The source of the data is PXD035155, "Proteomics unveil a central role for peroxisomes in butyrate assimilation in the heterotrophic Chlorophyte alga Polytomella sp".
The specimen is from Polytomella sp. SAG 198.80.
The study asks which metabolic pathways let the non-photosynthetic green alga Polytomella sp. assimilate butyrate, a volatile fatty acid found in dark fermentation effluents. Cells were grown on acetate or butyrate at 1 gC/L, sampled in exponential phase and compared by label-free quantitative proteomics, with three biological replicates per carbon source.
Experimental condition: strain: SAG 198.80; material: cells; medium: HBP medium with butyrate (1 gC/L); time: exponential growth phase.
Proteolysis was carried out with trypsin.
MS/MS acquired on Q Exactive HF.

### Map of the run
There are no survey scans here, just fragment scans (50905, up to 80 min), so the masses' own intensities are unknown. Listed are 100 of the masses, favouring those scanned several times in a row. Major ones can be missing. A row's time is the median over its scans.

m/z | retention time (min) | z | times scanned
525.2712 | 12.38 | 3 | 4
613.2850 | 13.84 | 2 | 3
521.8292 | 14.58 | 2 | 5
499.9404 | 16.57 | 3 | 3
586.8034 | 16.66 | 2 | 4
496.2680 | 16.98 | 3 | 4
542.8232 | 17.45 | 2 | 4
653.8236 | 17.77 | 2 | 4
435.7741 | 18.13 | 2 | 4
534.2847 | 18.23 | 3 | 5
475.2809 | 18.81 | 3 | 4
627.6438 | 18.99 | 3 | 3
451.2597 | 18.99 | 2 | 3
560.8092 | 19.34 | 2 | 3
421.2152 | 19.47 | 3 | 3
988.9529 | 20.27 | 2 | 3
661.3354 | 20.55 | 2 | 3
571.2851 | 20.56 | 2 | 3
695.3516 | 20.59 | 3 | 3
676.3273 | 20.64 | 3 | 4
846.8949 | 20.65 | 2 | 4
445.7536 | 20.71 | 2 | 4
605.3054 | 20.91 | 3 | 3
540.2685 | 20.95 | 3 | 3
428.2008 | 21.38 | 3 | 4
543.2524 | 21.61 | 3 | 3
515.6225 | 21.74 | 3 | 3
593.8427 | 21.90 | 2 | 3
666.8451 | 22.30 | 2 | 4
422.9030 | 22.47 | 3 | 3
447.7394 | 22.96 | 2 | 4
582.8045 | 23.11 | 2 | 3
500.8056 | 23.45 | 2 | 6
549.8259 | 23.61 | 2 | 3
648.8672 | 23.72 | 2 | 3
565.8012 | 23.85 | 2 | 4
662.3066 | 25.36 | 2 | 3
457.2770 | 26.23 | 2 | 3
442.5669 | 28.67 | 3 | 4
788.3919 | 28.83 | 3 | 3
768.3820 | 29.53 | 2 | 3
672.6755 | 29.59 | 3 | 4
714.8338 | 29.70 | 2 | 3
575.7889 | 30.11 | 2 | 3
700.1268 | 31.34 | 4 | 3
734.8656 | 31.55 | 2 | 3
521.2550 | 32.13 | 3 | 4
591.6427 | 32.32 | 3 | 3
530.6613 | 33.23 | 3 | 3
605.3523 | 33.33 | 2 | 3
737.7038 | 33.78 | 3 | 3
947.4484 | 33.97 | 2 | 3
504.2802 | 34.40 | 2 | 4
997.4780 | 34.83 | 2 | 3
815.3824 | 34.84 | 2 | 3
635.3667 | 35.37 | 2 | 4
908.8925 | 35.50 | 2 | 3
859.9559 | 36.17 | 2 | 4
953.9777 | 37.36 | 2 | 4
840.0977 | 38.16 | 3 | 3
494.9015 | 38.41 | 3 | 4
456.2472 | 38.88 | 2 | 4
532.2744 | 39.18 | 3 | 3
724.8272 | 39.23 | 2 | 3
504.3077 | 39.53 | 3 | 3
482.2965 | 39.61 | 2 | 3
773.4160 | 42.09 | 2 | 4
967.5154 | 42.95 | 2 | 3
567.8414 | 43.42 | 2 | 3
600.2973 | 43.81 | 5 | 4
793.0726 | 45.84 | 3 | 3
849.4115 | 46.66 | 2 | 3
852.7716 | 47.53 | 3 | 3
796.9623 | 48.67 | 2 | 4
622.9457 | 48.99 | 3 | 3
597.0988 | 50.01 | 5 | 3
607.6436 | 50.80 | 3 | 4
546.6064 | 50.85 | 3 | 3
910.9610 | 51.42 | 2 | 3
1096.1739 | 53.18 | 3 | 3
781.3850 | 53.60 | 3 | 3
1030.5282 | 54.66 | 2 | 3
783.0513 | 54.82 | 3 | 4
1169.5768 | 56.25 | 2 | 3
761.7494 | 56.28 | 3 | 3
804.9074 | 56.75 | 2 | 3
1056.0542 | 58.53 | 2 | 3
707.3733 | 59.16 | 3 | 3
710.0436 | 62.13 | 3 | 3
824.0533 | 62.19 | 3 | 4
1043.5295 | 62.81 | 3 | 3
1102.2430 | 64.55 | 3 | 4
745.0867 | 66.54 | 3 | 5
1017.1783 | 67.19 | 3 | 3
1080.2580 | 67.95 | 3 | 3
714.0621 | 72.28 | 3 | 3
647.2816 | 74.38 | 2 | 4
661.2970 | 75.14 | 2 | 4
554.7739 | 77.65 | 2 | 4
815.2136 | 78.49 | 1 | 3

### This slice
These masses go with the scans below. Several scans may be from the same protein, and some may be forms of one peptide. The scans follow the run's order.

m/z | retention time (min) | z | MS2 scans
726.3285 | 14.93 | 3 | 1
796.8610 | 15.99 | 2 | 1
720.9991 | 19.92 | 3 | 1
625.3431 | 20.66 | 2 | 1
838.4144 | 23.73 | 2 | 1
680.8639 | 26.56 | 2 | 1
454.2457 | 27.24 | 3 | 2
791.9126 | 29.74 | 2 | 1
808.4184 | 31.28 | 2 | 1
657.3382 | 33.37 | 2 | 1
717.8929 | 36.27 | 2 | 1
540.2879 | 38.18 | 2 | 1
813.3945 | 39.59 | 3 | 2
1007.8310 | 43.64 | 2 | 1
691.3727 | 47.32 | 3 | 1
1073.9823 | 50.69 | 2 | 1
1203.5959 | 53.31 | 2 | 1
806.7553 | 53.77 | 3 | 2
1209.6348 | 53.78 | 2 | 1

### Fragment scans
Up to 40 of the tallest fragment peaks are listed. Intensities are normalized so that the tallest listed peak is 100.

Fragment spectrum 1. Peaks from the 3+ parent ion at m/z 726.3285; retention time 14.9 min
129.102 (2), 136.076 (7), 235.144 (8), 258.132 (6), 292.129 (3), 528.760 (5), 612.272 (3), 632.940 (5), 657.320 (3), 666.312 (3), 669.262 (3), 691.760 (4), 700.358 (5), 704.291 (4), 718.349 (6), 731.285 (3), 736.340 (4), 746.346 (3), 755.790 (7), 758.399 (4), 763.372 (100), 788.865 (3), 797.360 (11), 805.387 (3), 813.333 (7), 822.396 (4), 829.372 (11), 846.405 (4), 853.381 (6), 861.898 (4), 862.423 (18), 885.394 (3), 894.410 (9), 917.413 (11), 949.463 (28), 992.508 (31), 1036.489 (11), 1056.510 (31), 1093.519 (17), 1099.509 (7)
Best hit: VYQEWYDHPHSAM(+15.99)ELQK, high
Source protein: Probable N-acetyl-gamma-glutamyl-phosphate reductase, chloroplastic (PPAR00522_LOCUS6612, A0A7S0URU5, Polytomella parva)
Ions assigned:
822.396  y7
1056.510  y9
528.760  y9^2
736.340  y12^2
829.372  y13^2
129.102  y1-H2O
718.349  y6-NH3
758.399  y7-CH4SO
992.508  y9-CH4SO
235.144  a2
136.076  immonium Y

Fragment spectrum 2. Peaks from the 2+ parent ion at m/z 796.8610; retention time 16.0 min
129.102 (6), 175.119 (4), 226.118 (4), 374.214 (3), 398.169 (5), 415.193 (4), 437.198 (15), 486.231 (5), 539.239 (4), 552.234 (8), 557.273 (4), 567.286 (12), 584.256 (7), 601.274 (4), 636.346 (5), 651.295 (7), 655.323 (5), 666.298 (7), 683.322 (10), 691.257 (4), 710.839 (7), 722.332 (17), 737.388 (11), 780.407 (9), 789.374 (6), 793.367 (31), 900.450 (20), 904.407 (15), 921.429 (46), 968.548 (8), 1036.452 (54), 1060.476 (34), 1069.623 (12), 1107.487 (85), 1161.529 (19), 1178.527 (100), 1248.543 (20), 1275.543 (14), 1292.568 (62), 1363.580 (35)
Best hit: VEDSTC(+57.02)YTYVAAGR picked at isotope +1, very high
Source protein: Uncharacterized protein (PPAR00522_LOCUS86, A0A7S0Y943, Polytomella parva)
Ions assigned:
175.119  y1
374.214  y4
636.346  y6
737.388  y7
900.450  y8
1060.476  y9
1161.529  y10
1248.543  y11
1363.580  y12

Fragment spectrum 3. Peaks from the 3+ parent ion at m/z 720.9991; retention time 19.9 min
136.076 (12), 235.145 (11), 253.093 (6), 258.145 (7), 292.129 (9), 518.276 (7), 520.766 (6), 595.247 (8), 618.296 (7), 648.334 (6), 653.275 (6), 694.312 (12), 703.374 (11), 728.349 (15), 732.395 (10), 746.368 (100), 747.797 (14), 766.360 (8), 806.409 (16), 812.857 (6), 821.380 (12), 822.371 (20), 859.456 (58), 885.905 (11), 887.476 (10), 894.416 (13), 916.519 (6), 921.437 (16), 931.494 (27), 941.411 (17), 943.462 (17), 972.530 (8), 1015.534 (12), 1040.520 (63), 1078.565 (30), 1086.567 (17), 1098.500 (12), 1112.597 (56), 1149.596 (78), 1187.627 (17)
Against scan 1, the neutral mass is about 15.99 Da lighter. Moved by the same mass, divided by the ion's charge: that scan's y7 to 806.409, y9 to 1040.520, y9^2 to 520.766, y12^2 to 728.349, y13^2 to 821.380.
Best hit: VYQEWYDHPHSAMELQK, high
Source protein: Probable N-acetyl-gamma-glutamyl-phosphate reductase, chloroplastic (PPAR00522_LOCUS6612, A0A7S0URU5, Polytomella parva)
Ions assigned:
648.334  y5
806.409  y7
943.462  y8
1040.520  y9
520.766  y9^2
728.349  y12^2
821.380  y13^2
885.905  y14^2
258.145  y2-NH3
812.857  y13-NH3^2
941.411  y15-NH3^2
235.145  a2
653.275  int. PHSAME
136.076  immonium Y

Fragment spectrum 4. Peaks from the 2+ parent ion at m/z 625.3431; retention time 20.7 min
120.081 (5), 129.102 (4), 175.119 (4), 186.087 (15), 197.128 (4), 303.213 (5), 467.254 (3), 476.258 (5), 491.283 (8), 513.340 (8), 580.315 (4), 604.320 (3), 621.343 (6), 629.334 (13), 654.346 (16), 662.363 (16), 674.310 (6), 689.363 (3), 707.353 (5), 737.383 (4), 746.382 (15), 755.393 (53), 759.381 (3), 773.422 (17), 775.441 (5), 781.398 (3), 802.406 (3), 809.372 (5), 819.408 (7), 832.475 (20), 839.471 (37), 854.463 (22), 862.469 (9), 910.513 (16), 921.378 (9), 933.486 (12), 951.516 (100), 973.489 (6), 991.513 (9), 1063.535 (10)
Best hit: ANLPVTYGSSIK, very high
Source protein: MIR domain-containing protein (PPAR00522_LOCUS15256, A0A7S0YPH1, Polytomella parva)
Ions assigned:
491.283  y5
654.346  y6
755.393  y7
854.463  y8
951.516  y9
476.258  y9^2
186.087  b2
129.102  y1-H2O
737.383  y7-H2O
467.254  y9-H2O^2
197.128  int. PV

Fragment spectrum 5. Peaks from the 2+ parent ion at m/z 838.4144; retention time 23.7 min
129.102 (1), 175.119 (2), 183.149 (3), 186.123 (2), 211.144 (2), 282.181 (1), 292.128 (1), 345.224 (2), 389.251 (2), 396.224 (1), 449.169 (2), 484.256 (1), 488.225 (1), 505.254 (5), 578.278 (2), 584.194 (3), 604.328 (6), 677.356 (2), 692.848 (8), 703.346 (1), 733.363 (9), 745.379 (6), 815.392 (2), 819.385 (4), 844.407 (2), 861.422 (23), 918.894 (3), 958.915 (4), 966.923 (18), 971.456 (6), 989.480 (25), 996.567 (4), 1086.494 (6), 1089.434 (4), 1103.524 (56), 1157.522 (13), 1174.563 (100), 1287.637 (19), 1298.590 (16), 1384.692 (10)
Best hit: FGSPIANQQEVC(+57.02)GIR, very high
Source protein: MIR domain-containing protein (PPAR00522_LOCUS15256, A0A7S0YPH1, Polytomella parva)
Ions assigned:
175.119  y1
345.224  y3
505.254  y4
604.328  y5
733.363  y6
861.422  y7
989.480  y8
1103.524  y9
1174.563  y10
1287.637  y11
1384.692  y12
692.848  y12^2
292.128  b3
815.392  b8
488.225  y4-NH3
844.407  y7-NH3
971.456  y8-H2O
1086.494  y9-NH3
1157.522  y10-NH3
484.256  b5-H2O
183.149  int. PI-CO
211.144  int. PI
282.181  int. PIA
396.224  int. PIAN

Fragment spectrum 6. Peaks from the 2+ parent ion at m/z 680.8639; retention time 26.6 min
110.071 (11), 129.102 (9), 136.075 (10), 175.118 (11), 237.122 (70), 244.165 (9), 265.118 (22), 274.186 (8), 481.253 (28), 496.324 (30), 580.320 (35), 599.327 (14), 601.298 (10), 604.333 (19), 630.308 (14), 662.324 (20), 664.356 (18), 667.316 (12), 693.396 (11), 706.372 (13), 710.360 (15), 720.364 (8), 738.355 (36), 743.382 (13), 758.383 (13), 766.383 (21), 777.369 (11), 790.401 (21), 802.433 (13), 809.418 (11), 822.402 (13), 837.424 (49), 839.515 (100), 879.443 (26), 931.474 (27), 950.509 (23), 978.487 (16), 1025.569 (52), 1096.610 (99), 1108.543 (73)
Best hit: TYAGEPFVHVLK, high
Source protein: Probable N-acetyl-gamma-glutamyl-phosphate reductase, chloroplastic (PPAR00522_LOCUS6612, A0A7S0URU5, Polytomella parva)
Ions assigned:
496.324  y4
839.515  y7
1025.569  y9
1096.610  y10
265.118  b2
129.102  y1-H2O
237.122  a2
481.253  int. PFVH
580.320  int. PFVHV
110.071  immonium H
136.075  immonium Y

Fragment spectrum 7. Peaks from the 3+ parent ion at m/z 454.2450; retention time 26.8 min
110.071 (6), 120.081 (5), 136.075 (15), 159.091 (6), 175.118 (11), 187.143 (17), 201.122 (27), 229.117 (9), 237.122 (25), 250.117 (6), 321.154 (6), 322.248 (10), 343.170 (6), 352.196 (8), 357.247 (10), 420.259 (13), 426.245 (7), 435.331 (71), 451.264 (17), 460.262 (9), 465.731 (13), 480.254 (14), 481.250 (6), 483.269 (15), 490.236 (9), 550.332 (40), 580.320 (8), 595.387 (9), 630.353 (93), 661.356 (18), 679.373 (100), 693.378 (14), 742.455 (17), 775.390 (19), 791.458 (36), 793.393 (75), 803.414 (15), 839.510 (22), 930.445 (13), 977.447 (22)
Best hit: TYAGEPFVHVLK, high
Source protein: Probable N-acetyl-gamma-glutamyl-phosphate reductase, chloroplastic (PPAR00522_LOCUS6612, A0A7S0URU5, Polytomella parva)
Ions assigned:
595.387  y5
742.455  y6
839.510  y7
420.259  y7^2
630.353  y11^2
237.122  a2
481.250  int. PFVH
483.269  int. FVHV
580.320  int. PFVHV
110.071  immonium H
120.081  immonium F
136.075  immonium Y

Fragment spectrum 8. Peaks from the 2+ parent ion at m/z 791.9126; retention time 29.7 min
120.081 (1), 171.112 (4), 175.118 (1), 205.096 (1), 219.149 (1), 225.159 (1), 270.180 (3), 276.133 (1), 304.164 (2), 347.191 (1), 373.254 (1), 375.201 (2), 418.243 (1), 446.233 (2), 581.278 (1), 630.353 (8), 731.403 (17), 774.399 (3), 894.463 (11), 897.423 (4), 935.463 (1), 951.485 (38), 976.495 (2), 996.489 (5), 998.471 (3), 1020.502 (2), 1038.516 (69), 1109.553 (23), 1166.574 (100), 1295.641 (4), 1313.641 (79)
Best hit: VAVFGASGYTGAEVVR, very high
Source protein: Probable N-acetyl-gamma-glutamyl-phosphate reductase, chloroplastic (PPAR00522_LOCUS6612, A0A7S0URU5, Polytomella parva)
Ions assigned:
175.118  y1
373.254  y3
630.353  y6
731.403  y7
894.463  y8
951.485  y9
1038.516  y10
1109.553  y11
1166.574  y12
1313.641  y13
171.112  b2
270.180  b3
1020.502  y10-H2O
1295.641  y13-H2O
935.463  b10-H2O
205.096  int. FG
276.133  int. FGA
304.164  int. VFG
375.201  int. AVFG
120.081  immonium F

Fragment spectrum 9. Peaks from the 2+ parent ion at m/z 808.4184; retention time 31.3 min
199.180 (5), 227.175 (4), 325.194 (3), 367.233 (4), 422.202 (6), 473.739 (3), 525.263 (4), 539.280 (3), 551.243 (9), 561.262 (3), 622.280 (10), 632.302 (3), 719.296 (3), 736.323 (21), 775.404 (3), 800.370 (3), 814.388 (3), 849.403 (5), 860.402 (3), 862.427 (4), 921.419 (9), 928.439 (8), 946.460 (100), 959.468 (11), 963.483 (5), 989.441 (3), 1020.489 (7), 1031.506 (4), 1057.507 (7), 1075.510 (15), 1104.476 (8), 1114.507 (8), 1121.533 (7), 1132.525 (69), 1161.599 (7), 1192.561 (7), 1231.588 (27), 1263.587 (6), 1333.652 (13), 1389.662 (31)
Best hit: VLVSIDEDLAPSDSR, moderate
Source protein: Exportin-T (PPAR00522_LOCUS17298, A0A7S0YKS4, Polytomella parva), if the peptide is right
Ions assigned:
561.262  y5
632.302  y6
860.402  y8
989.441  y9
1104.476  y10
422.202  y8-NH3^2

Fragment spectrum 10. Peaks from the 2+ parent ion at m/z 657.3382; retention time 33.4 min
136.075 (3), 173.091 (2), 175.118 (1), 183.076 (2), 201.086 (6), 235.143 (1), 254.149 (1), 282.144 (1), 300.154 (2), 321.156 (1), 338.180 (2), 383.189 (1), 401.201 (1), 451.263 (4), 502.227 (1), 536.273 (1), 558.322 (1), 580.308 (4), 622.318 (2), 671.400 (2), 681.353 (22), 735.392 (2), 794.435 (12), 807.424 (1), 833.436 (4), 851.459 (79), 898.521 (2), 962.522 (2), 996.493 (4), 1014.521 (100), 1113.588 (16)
Best hit: EAVYGLTEIYR, very high
Source protein: Probable N-acetyl-gamma-glutamyl-phosphate reductase, chloroplastic (PPAR00522_LOCUS6612, A0A7S0URU5, Polytomella parva)
Ions assigned:
175.118  y1
338.180  y2
451.263  y3
580.308  y4
681.353  y5
794.435  y6
851.459  y7
1014.521  y8
1113.588  y9
201.086  b2
300.154  b3
321.156  y2-NH3
183.076  b2-H2O
282.144  b3-H2O
502.227  b5-H2O
173.091  a2
401.201  int. GLTE
136.075  immonium Y

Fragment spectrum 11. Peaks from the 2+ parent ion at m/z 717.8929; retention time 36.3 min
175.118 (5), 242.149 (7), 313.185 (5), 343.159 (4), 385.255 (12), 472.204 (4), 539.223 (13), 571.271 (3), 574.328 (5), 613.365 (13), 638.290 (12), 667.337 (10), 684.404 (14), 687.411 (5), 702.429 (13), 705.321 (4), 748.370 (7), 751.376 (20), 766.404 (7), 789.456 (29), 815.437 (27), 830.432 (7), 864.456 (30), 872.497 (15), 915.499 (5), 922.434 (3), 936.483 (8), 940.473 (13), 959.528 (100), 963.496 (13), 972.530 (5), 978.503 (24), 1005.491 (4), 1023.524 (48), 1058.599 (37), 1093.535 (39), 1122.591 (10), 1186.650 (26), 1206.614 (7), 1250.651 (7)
Best hit: LAGAVSM(+15.99)SGFLPLR, very high
Source protein: Phospholipase/carboxylesterase/thioesterase domain-containing protein (PPAR00522_LOCUS14008, A0A7S0V353, Polytomella parva)
Ions assigned:
175.118  y1
385.255  y3
702.429  y6
789.456  y7
936.483  y8
1023.524  y9
1122.591  y10
1250.651  y12
242.149  b3
313.185  b4
872.497  y8-CH4SO
959.528  y9-CH4SO
1058.599  y10-CH4SO
1186.650  y12-CH4SO

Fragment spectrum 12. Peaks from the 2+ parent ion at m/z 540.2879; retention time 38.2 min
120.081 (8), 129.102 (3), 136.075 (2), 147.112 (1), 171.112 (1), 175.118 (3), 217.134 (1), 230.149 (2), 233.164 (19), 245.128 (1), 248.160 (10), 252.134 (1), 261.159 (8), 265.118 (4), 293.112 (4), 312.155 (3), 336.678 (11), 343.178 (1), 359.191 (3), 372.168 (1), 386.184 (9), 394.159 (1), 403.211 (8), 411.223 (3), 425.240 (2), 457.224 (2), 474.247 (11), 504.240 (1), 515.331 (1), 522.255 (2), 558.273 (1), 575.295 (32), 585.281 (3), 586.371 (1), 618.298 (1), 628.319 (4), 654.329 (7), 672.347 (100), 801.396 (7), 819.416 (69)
Best hit: FIFPTAPMR, very high
Source protein: Phospholipase/carboxylesterase/thioesterase domain-containing protein (PPAR00522_LOCUS14008, A0A7S0V353, Polytomella parva)
Ions assigned:
175.118  y1
403.211  y3
474.247  y4
575.295  y5
672.347  y6
336.678  y6^2
819.416  y7
261.159  b2
386.184  y3-NH3
457.224  y4-NH3
558.273  y5-NH3
233.164  a2
217.134  int. FP-CO
245.128  int. FP
120.081  immonium F

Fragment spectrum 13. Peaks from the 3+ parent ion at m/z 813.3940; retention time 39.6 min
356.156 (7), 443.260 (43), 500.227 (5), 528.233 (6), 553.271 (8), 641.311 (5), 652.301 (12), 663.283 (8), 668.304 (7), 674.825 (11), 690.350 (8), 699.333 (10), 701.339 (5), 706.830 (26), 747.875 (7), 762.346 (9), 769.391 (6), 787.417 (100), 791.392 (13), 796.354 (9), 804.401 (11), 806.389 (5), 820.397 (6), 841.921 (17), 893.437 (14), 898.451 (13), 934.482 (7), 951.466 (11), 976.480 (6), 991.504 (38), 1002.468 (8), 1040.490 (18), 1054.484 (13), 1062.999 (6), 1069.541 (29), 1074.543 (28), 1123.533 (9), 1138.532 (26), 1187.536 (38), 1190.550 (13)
Best hit: GASGQGLQNLNLM(+15.99)M(+15.99)GFPEETALK, low
Source protein: Probable N-acetyl-gamma-glutamyl-phosphate reductase, chloroplastic (PPAR00522_LOCUS6612, A0A7S0URU5, Polytomella parva), if the peptide is right
Ions assigned:
690.350  y6
787.417  y7
934.482  y8
991.504  y9
1138.532  y10
699.333  b8
1040.490  b11
769.391  y7-H2O
804.401  y14-H2O^2
1074.543  y19-H2O^2
553.271  b7-H2O
796.354  b9-NH3
641.311  int. PEETAL

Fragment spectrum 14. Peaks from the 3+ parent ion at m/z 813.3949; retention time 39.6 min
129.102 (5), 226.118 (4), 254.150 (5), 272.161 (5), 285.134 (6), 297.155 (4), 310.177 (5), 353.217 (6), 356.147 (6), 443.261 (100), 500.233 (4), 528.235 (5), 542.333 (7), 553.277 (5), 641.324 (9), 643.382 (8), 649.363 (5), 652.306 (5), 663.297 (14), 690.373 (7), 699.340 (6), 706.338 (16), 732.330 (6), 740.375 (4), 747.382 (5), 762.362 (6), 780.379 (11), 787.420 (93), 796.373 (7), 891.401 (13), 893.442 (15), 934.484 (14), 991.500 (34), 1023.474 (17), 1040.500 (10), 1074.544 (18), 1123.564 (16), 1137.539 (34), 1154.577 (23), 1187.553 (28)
Best hit: GASGQGLQNLNLM(+15.99)M(+15.99)GFPEETALK, high
Source protein: Probable N-acetyl-gamma-glutamyl-phosphate reductase, chloroplastic (PPAR00522_LOCUS6612, A0A7S0URU5, Polytomella parva)
Ions assigned:
690.373  y6
787.420  y7
934.484  y8
991.500  y9
699.340  b8
1040.500  b11
129.102  y1-H2O
272.161  y5-H2O^2
1074.544  y19-H2O^2
553.277  b7-H2O
796.373  b9-NH3
1023.474  b11-NH3
356.147  int. PEE

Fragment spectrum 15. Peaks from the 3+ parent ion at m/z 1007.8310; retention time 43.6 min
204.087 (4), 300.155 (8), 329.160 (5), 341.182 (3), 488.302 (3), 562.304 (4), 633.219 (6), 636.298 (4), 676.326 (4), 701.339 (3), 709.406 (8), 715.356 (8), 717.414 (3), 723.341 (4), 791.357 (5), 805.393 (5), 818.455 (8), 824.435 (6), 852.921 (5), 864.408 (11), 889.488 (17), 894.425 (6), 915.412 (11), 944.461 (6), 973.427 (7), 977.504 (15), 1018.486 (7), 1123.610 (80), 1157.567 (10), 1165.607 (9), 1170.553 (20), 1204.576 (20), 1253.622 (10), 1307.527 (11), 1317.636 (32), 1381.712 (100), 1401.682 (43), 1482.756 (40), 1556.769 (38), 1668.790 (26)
Best hit: IADVNYDKVDAIFC(+57.02)C(+57.02)LPHATTQEVIK picked at isotope +1, high
Source protein: Probable N-acetyl-gamma-glutamyl-phosphate reductase, chloroplastic (PPAR00522_LOCUS6612, A0A7S0URU5, Polytomella parva)
Ions assigned:
488.302  y4
717.414  y6
818.455  y7
889.488  y8
1123.610  y10
562.304  y10^2
1556.769  y13
944.461  y16^2
300.155  b3
676.326  b6
791.357  b7
1204.576  b11
1317.636  b12

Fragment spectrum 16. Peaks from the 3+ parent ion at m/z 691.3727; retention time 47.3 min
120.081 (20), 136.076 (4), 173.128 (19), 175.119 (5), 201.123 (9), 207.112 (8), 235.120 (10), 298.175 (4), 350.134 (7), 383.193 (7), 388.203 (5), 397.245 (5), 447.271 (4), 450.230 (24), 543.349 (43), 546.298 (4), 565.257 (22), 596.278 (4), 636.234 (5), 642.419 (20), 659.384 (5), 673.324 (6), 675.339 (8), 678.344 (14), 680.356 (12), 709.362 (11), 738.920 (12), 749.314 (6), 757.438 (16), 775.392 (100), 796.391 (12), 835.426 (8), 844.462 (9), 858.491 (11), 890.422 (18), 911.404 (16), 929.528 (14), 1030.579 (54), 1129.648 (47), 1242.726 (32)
Best hit: FSDVFPHLVTATDVPSLVK, very high
Source protein: Probable N-acetyl-gamma-glutamyl-phosphate reductase, chloroplastic (PPAR00522_LOCUS6612, A0A7S0URU5, Polytomella parva)
Ions assigned:
543.349  y5
642.419  y6
757.438  y7
858.491  y8
929.528  y9
1030.579  y10
1129.648  y11
1242.726  y12
738.920  y14^2
350.134  b3
596.278  b5
207.112  a2
173.128  int. VT-CO
201.123  int. VT
235.120  int. PH
298.175  int. PSL
397.245  int. VPSL
447.271  int. PHLV
120.081  immonium F

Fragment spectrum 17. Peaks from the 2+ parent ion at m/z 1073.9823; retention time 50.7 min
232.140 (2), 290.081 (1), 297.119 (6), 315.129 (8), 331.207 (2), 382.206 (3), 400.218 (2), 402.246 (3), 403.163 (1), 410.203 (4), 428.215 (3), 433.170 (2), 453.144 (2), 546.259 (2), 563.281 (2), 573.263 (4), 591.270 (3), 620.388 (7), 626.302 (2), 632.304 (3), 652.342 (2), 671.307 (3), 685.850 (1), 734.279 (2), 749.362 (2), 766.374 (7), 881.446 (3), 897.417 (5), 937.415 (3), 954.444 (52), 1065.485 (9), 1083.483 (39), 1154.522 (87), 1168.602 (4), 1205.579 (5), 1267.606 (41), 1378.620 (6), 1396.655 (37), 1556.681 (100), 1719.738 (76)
Best hit: EANLYC(+57.02)EIAEGMNSYAVGR, very high
Source protein: Probable N-acetyl-gamma-glutamyl-phosphate reductase, chloroplastic (PPAR00522_LOCUS6612, A0A7S0URU5, Polytomella parva)
Ions assigned:
232.140  y2
331.207  y3
402.246  y4
652.342  y6
766.374  y7
897.417  y8
954.444  y9
1083.483  y10
1154.522  y11
1267.606  y12
1396.655  y13
1556.681  y14
1719.738  y15
315.129  b3
428.215  b4
591.270  b5
749.362  y7-NH3
937.415  y9-NH3
1378.620  y13-H2O
297.119  b3-H2O
410.203  b4-H2O
573.263  b5-H2O
734.279  b6-NH3
400.218  a4
563.281  a5
290.081  int. C(+57.02)E
403.163  int. C(+57.02)EI
453.144  int. YC(+57.02)E

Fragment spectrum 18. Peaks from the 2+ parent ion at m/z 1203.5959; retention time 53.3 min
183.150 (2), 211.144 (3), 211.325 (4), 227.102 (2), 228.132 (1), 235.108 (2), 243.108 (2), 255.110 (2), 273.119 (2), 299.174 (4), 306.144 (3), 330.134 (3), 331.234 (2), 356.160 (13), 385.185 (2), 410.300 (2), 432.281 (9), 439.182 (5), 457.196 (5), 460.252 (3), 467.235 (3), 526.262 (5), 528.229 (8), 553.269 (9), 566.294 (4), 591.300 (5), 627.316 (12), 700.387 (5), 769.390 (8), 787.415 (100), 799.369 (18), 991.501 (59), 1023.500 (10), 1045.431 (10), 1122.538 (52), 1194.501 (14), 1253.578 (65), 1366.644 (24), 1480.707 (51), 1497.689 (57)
Best hit: GASGQGLQNLNLMMGFPEETALK, high
Source protein: Probable N-acetyl-gamma-glutamyl-phosphate reductase, chloroplastic (PPAR00522_LOCUS6612, A0A7S0URU5, Polytomella parva)
Ions assigned:
331.234  y3
432.281  y4
787.415  y7
991.501  y9
1122.538  y10
1253.578  y11
1366.644  y12
1480.707  y13
273.119  b4
769.390  y7-H2O
255.110  b4-H2O
553.269  b7-H2O
1023.500  b11-NH3
227.102  int. PE
228.132  int. NL
243.108  int. QN
528.229  int. PEETA

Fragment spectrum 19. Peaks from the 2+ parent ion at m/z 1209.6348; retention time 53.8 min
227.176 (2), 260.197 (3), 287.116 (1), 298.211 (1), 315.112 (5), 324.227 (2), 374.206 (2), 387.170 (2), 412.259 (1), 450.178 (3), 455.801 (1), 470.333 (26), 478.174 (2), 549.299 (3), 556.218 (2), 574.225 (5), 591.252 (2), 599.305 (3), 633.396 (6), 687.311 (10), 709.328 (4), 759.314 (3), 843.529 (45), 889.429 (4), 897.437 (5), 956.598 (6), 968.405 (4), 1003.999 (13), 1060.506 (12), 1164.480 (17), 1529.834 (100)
Best hit: LLANPGC(+57.02)YPTC(+57.02)SQLPLYPLLK, high
Source protein: Probable N-acetyl-gamma-glutamyl-phosphate reductase, chloroplastic (PPAR00522_LOCUS6612, A0A7S0URU5, Polytomella parva)
Ions assigned:
260.197  y2
470.333  y4
633.396  y5
843.529  y7
1529.834  y13
1003.999  y17^2
227.176  b2
298.211  b3
412.259  b4
889.429  b8
549.299  b6-NH3
709.328  b7-NH3
315.112  int. PGC(+57.02)
324.227  int. LPL
374.206  int. PLY
478.174  int. PGC(+57.02)Y
574.225  int. PTC(+57.02)SQ
687.311  int. PTC(+57.02)SQL

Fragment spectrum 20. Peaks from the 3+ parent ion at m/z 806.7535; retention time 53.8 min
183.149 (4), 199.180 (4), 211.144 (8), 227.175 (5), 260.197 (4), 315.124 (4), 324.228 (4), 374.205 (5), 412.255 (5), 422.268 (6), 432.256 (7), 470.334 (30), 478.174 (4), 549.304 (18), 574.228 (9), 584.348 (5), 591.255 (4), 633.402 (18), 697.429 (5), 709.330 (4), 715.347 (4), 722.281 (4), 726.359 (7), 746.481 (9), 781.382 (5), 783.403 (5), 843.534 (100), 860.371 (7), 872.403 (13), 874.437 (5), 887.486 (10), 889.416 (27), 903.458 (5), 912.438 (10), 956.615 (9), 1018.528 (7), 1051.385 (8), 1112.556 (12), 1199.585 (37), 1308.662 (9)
Same neutral mass as scan 19, in a different charge state and at about the same time. Recurring here: scan 19's b2, b4, b8, y2, y4, y5 and y7.
Best hit: LLANPGC(+57.02)YPTC(+57.02)SQLPLYPLLK, very high
Source protein: Probable N-acetyl-gamma-glutamyl-phosphate reductase, chloroplastic (PPAR00522_LOCUS6612, A0A7S0URU5, Polytomella parva)
Ions assigned:
260.197  y2
470.334  y4
633.402  y5
746.481  y6
843.534  y7
422.268  y7^2
956.615  y8
227.175  b2
412.255  b4
726.359  b7
889.416  b8
549.304  b6-NH3
709.330  b7-NH3
872.403  b8-NH3
199.180  a2
183.149  int. LP-CO
211.144  int. LP
324.228  int. LPL
374.205  int. PLY
478.174  int. PGC(+57.02)Y
574.228  int. PTC(+57.02)SQ
584.348  int. PLYPL
697.429  int. PLYPLL

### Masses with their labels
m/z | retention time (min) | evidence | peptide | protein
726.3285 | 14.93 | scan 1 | VYQEWYDHPHSAM(+15.99)ELQK | Probable N-acetyl-gamma-glutamyl-phosphate reductase, chloroplastic (A0A7S0URU5)
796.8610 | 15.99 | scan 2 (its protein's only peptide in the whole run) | VEDSTC(+57.02)YTYVAAGR picked at isotope +1 | Uncharacterized protein (A0A7S0Y943) (rests on one peptide)
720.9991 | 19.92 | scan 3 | VYQEWYDHPHSAMELQK | Probable N-acetyl-gamma-glutamyl-phosphate reductase, chloroplastic (A0A7S0URU5)
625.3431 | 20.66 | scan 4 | ANLPVTYGSSIK | MIR domain-containing protein (A0A7S0YPH1)
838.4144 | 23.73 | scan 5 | FGSPIANQQEVC(+57.02)GIR | MIR domain-containing protein (A0A7S0YPH1)
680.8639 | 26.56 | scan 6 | TYAGEPFVHVLK | Probable N-acetyl-gamma-glutamyl-phosphate reductase, chloroplastic (A0A7S0URU5)
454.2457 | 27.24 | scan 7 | TYAGEPFVHVLK | Probable N-acetyl-gamma-glutamyl-phosphate reductase, chloroplastic (A0A7S0URU5)
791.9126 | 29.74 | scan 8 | VAVFGASGYTGAEVVR | Probable N-acetyl-gamma-glutamyl-phosphate reductase, chloroplastic (A0A7S0URU5)
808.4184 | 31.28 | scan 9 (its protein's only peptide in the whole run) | VLVSIDEDLAPSDSR (uncertain) | Exportin-T (A0A7S0YKS4), if the peptide is right (rests on one peptide)
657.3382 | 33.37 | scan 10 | EAVYGLTEIYR | Probable N-acetyl-gamma-glutamyl-phosphate reductase, chloroplastic (A0A7S0URU5)
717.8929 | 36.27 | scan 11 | LAGAVSM(+15.99)SGFLPLR | Phospholipase/carboxylesterase/thioesterase domain-containing protein (A0A7S0V353)
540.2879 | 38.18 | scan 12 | FIFPTAPMR | Phospholipase/carboxylesterase/thioesterase domain-containing protein (A0A7S0V353)
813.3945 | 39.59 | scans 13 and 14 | GASGQGLQNLNLM(+15.99)M(+15.99)GFPEETALK | Probable N-acetyl-gamma-glutamyl-phosphate reductase, chloroplastic (A0A7S0URU5)
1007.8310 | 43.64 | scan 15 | IADVNYDKVDAIFC(+57.02)C(+57.02)LPHATTQEVIK picked at isotope +1 | Probable N-acetyl-gamma-glutamyl-phosphate reductase, chloroplastic (A0A7S0URU5)
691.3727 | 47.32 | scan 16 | FSDVFPHLVTATDVPSLVK | Probable N-acetyl-gamma-glutamyl-phosphate reductase, chloroplastic (A0A7S0URU5)
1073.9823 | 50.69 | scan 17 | EANLYC(+57.02)EIAEGMNSYAVGR | Probable N-acetyl-gamma-glutamyl-phosphate reductase, chloroplastic (A0A7S0URU5)
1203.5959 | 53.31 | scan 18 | GASGQGLQNLNLMMGFPEETALK | Probable N-acetyl-gamma-glutamyl-phosphate reductase, chloroplastic (A0A7S0URU5)
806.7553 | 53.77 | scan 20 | LLANPGC(+57.02)YPTC(+57.02)SQLPLYPLLK | Probable N-acetyl-gamma-glutamyl-phosphate reductase, chloroplastic (A0A7S0URU5)
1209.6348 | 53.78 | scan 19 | LLANPGC(+57.02)YPTC(+57.02)SQLPLYPLLK | Probable N-acetyl-gamma-glutamyl-phosphate reductase, chloroplastic (A0A7S0URU5)

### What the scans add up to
- Scans 1, 3, 6, 7, 8, 10, 14, 15, 16, 17, 18, 19 and 20: 9 peptides of Probable N-acetyl-gamma-glutamyl-phosphate reductase, chloroplastic (PPAR00522_LOCUS6612, A0A7S0URU5, Polytomella parva). These scans cover residues 36-51, 74-118, 140-167, 175-195, 221-239, 297-308 and 349-371 of its 377 residues. Scan 13 may belong here too.
- Scans 4 and 5: 2 peptides of MIR domain-containing protein (PPAR00522_LOCUS15256, A0A7S0YPH1, Polytomella parva). These scans cover residues 22-33 and 170-184 of its 220 residues.
- Scans 11 and 12: 2 peptides of Phospholipase/carboxylesterase/thioesterase domain-containing protein (PPAR00522_LOCUS14008, A0A7S0V353, Polytomella parva). These scans cover residues 91-99 and 177-190 of its 265 residues.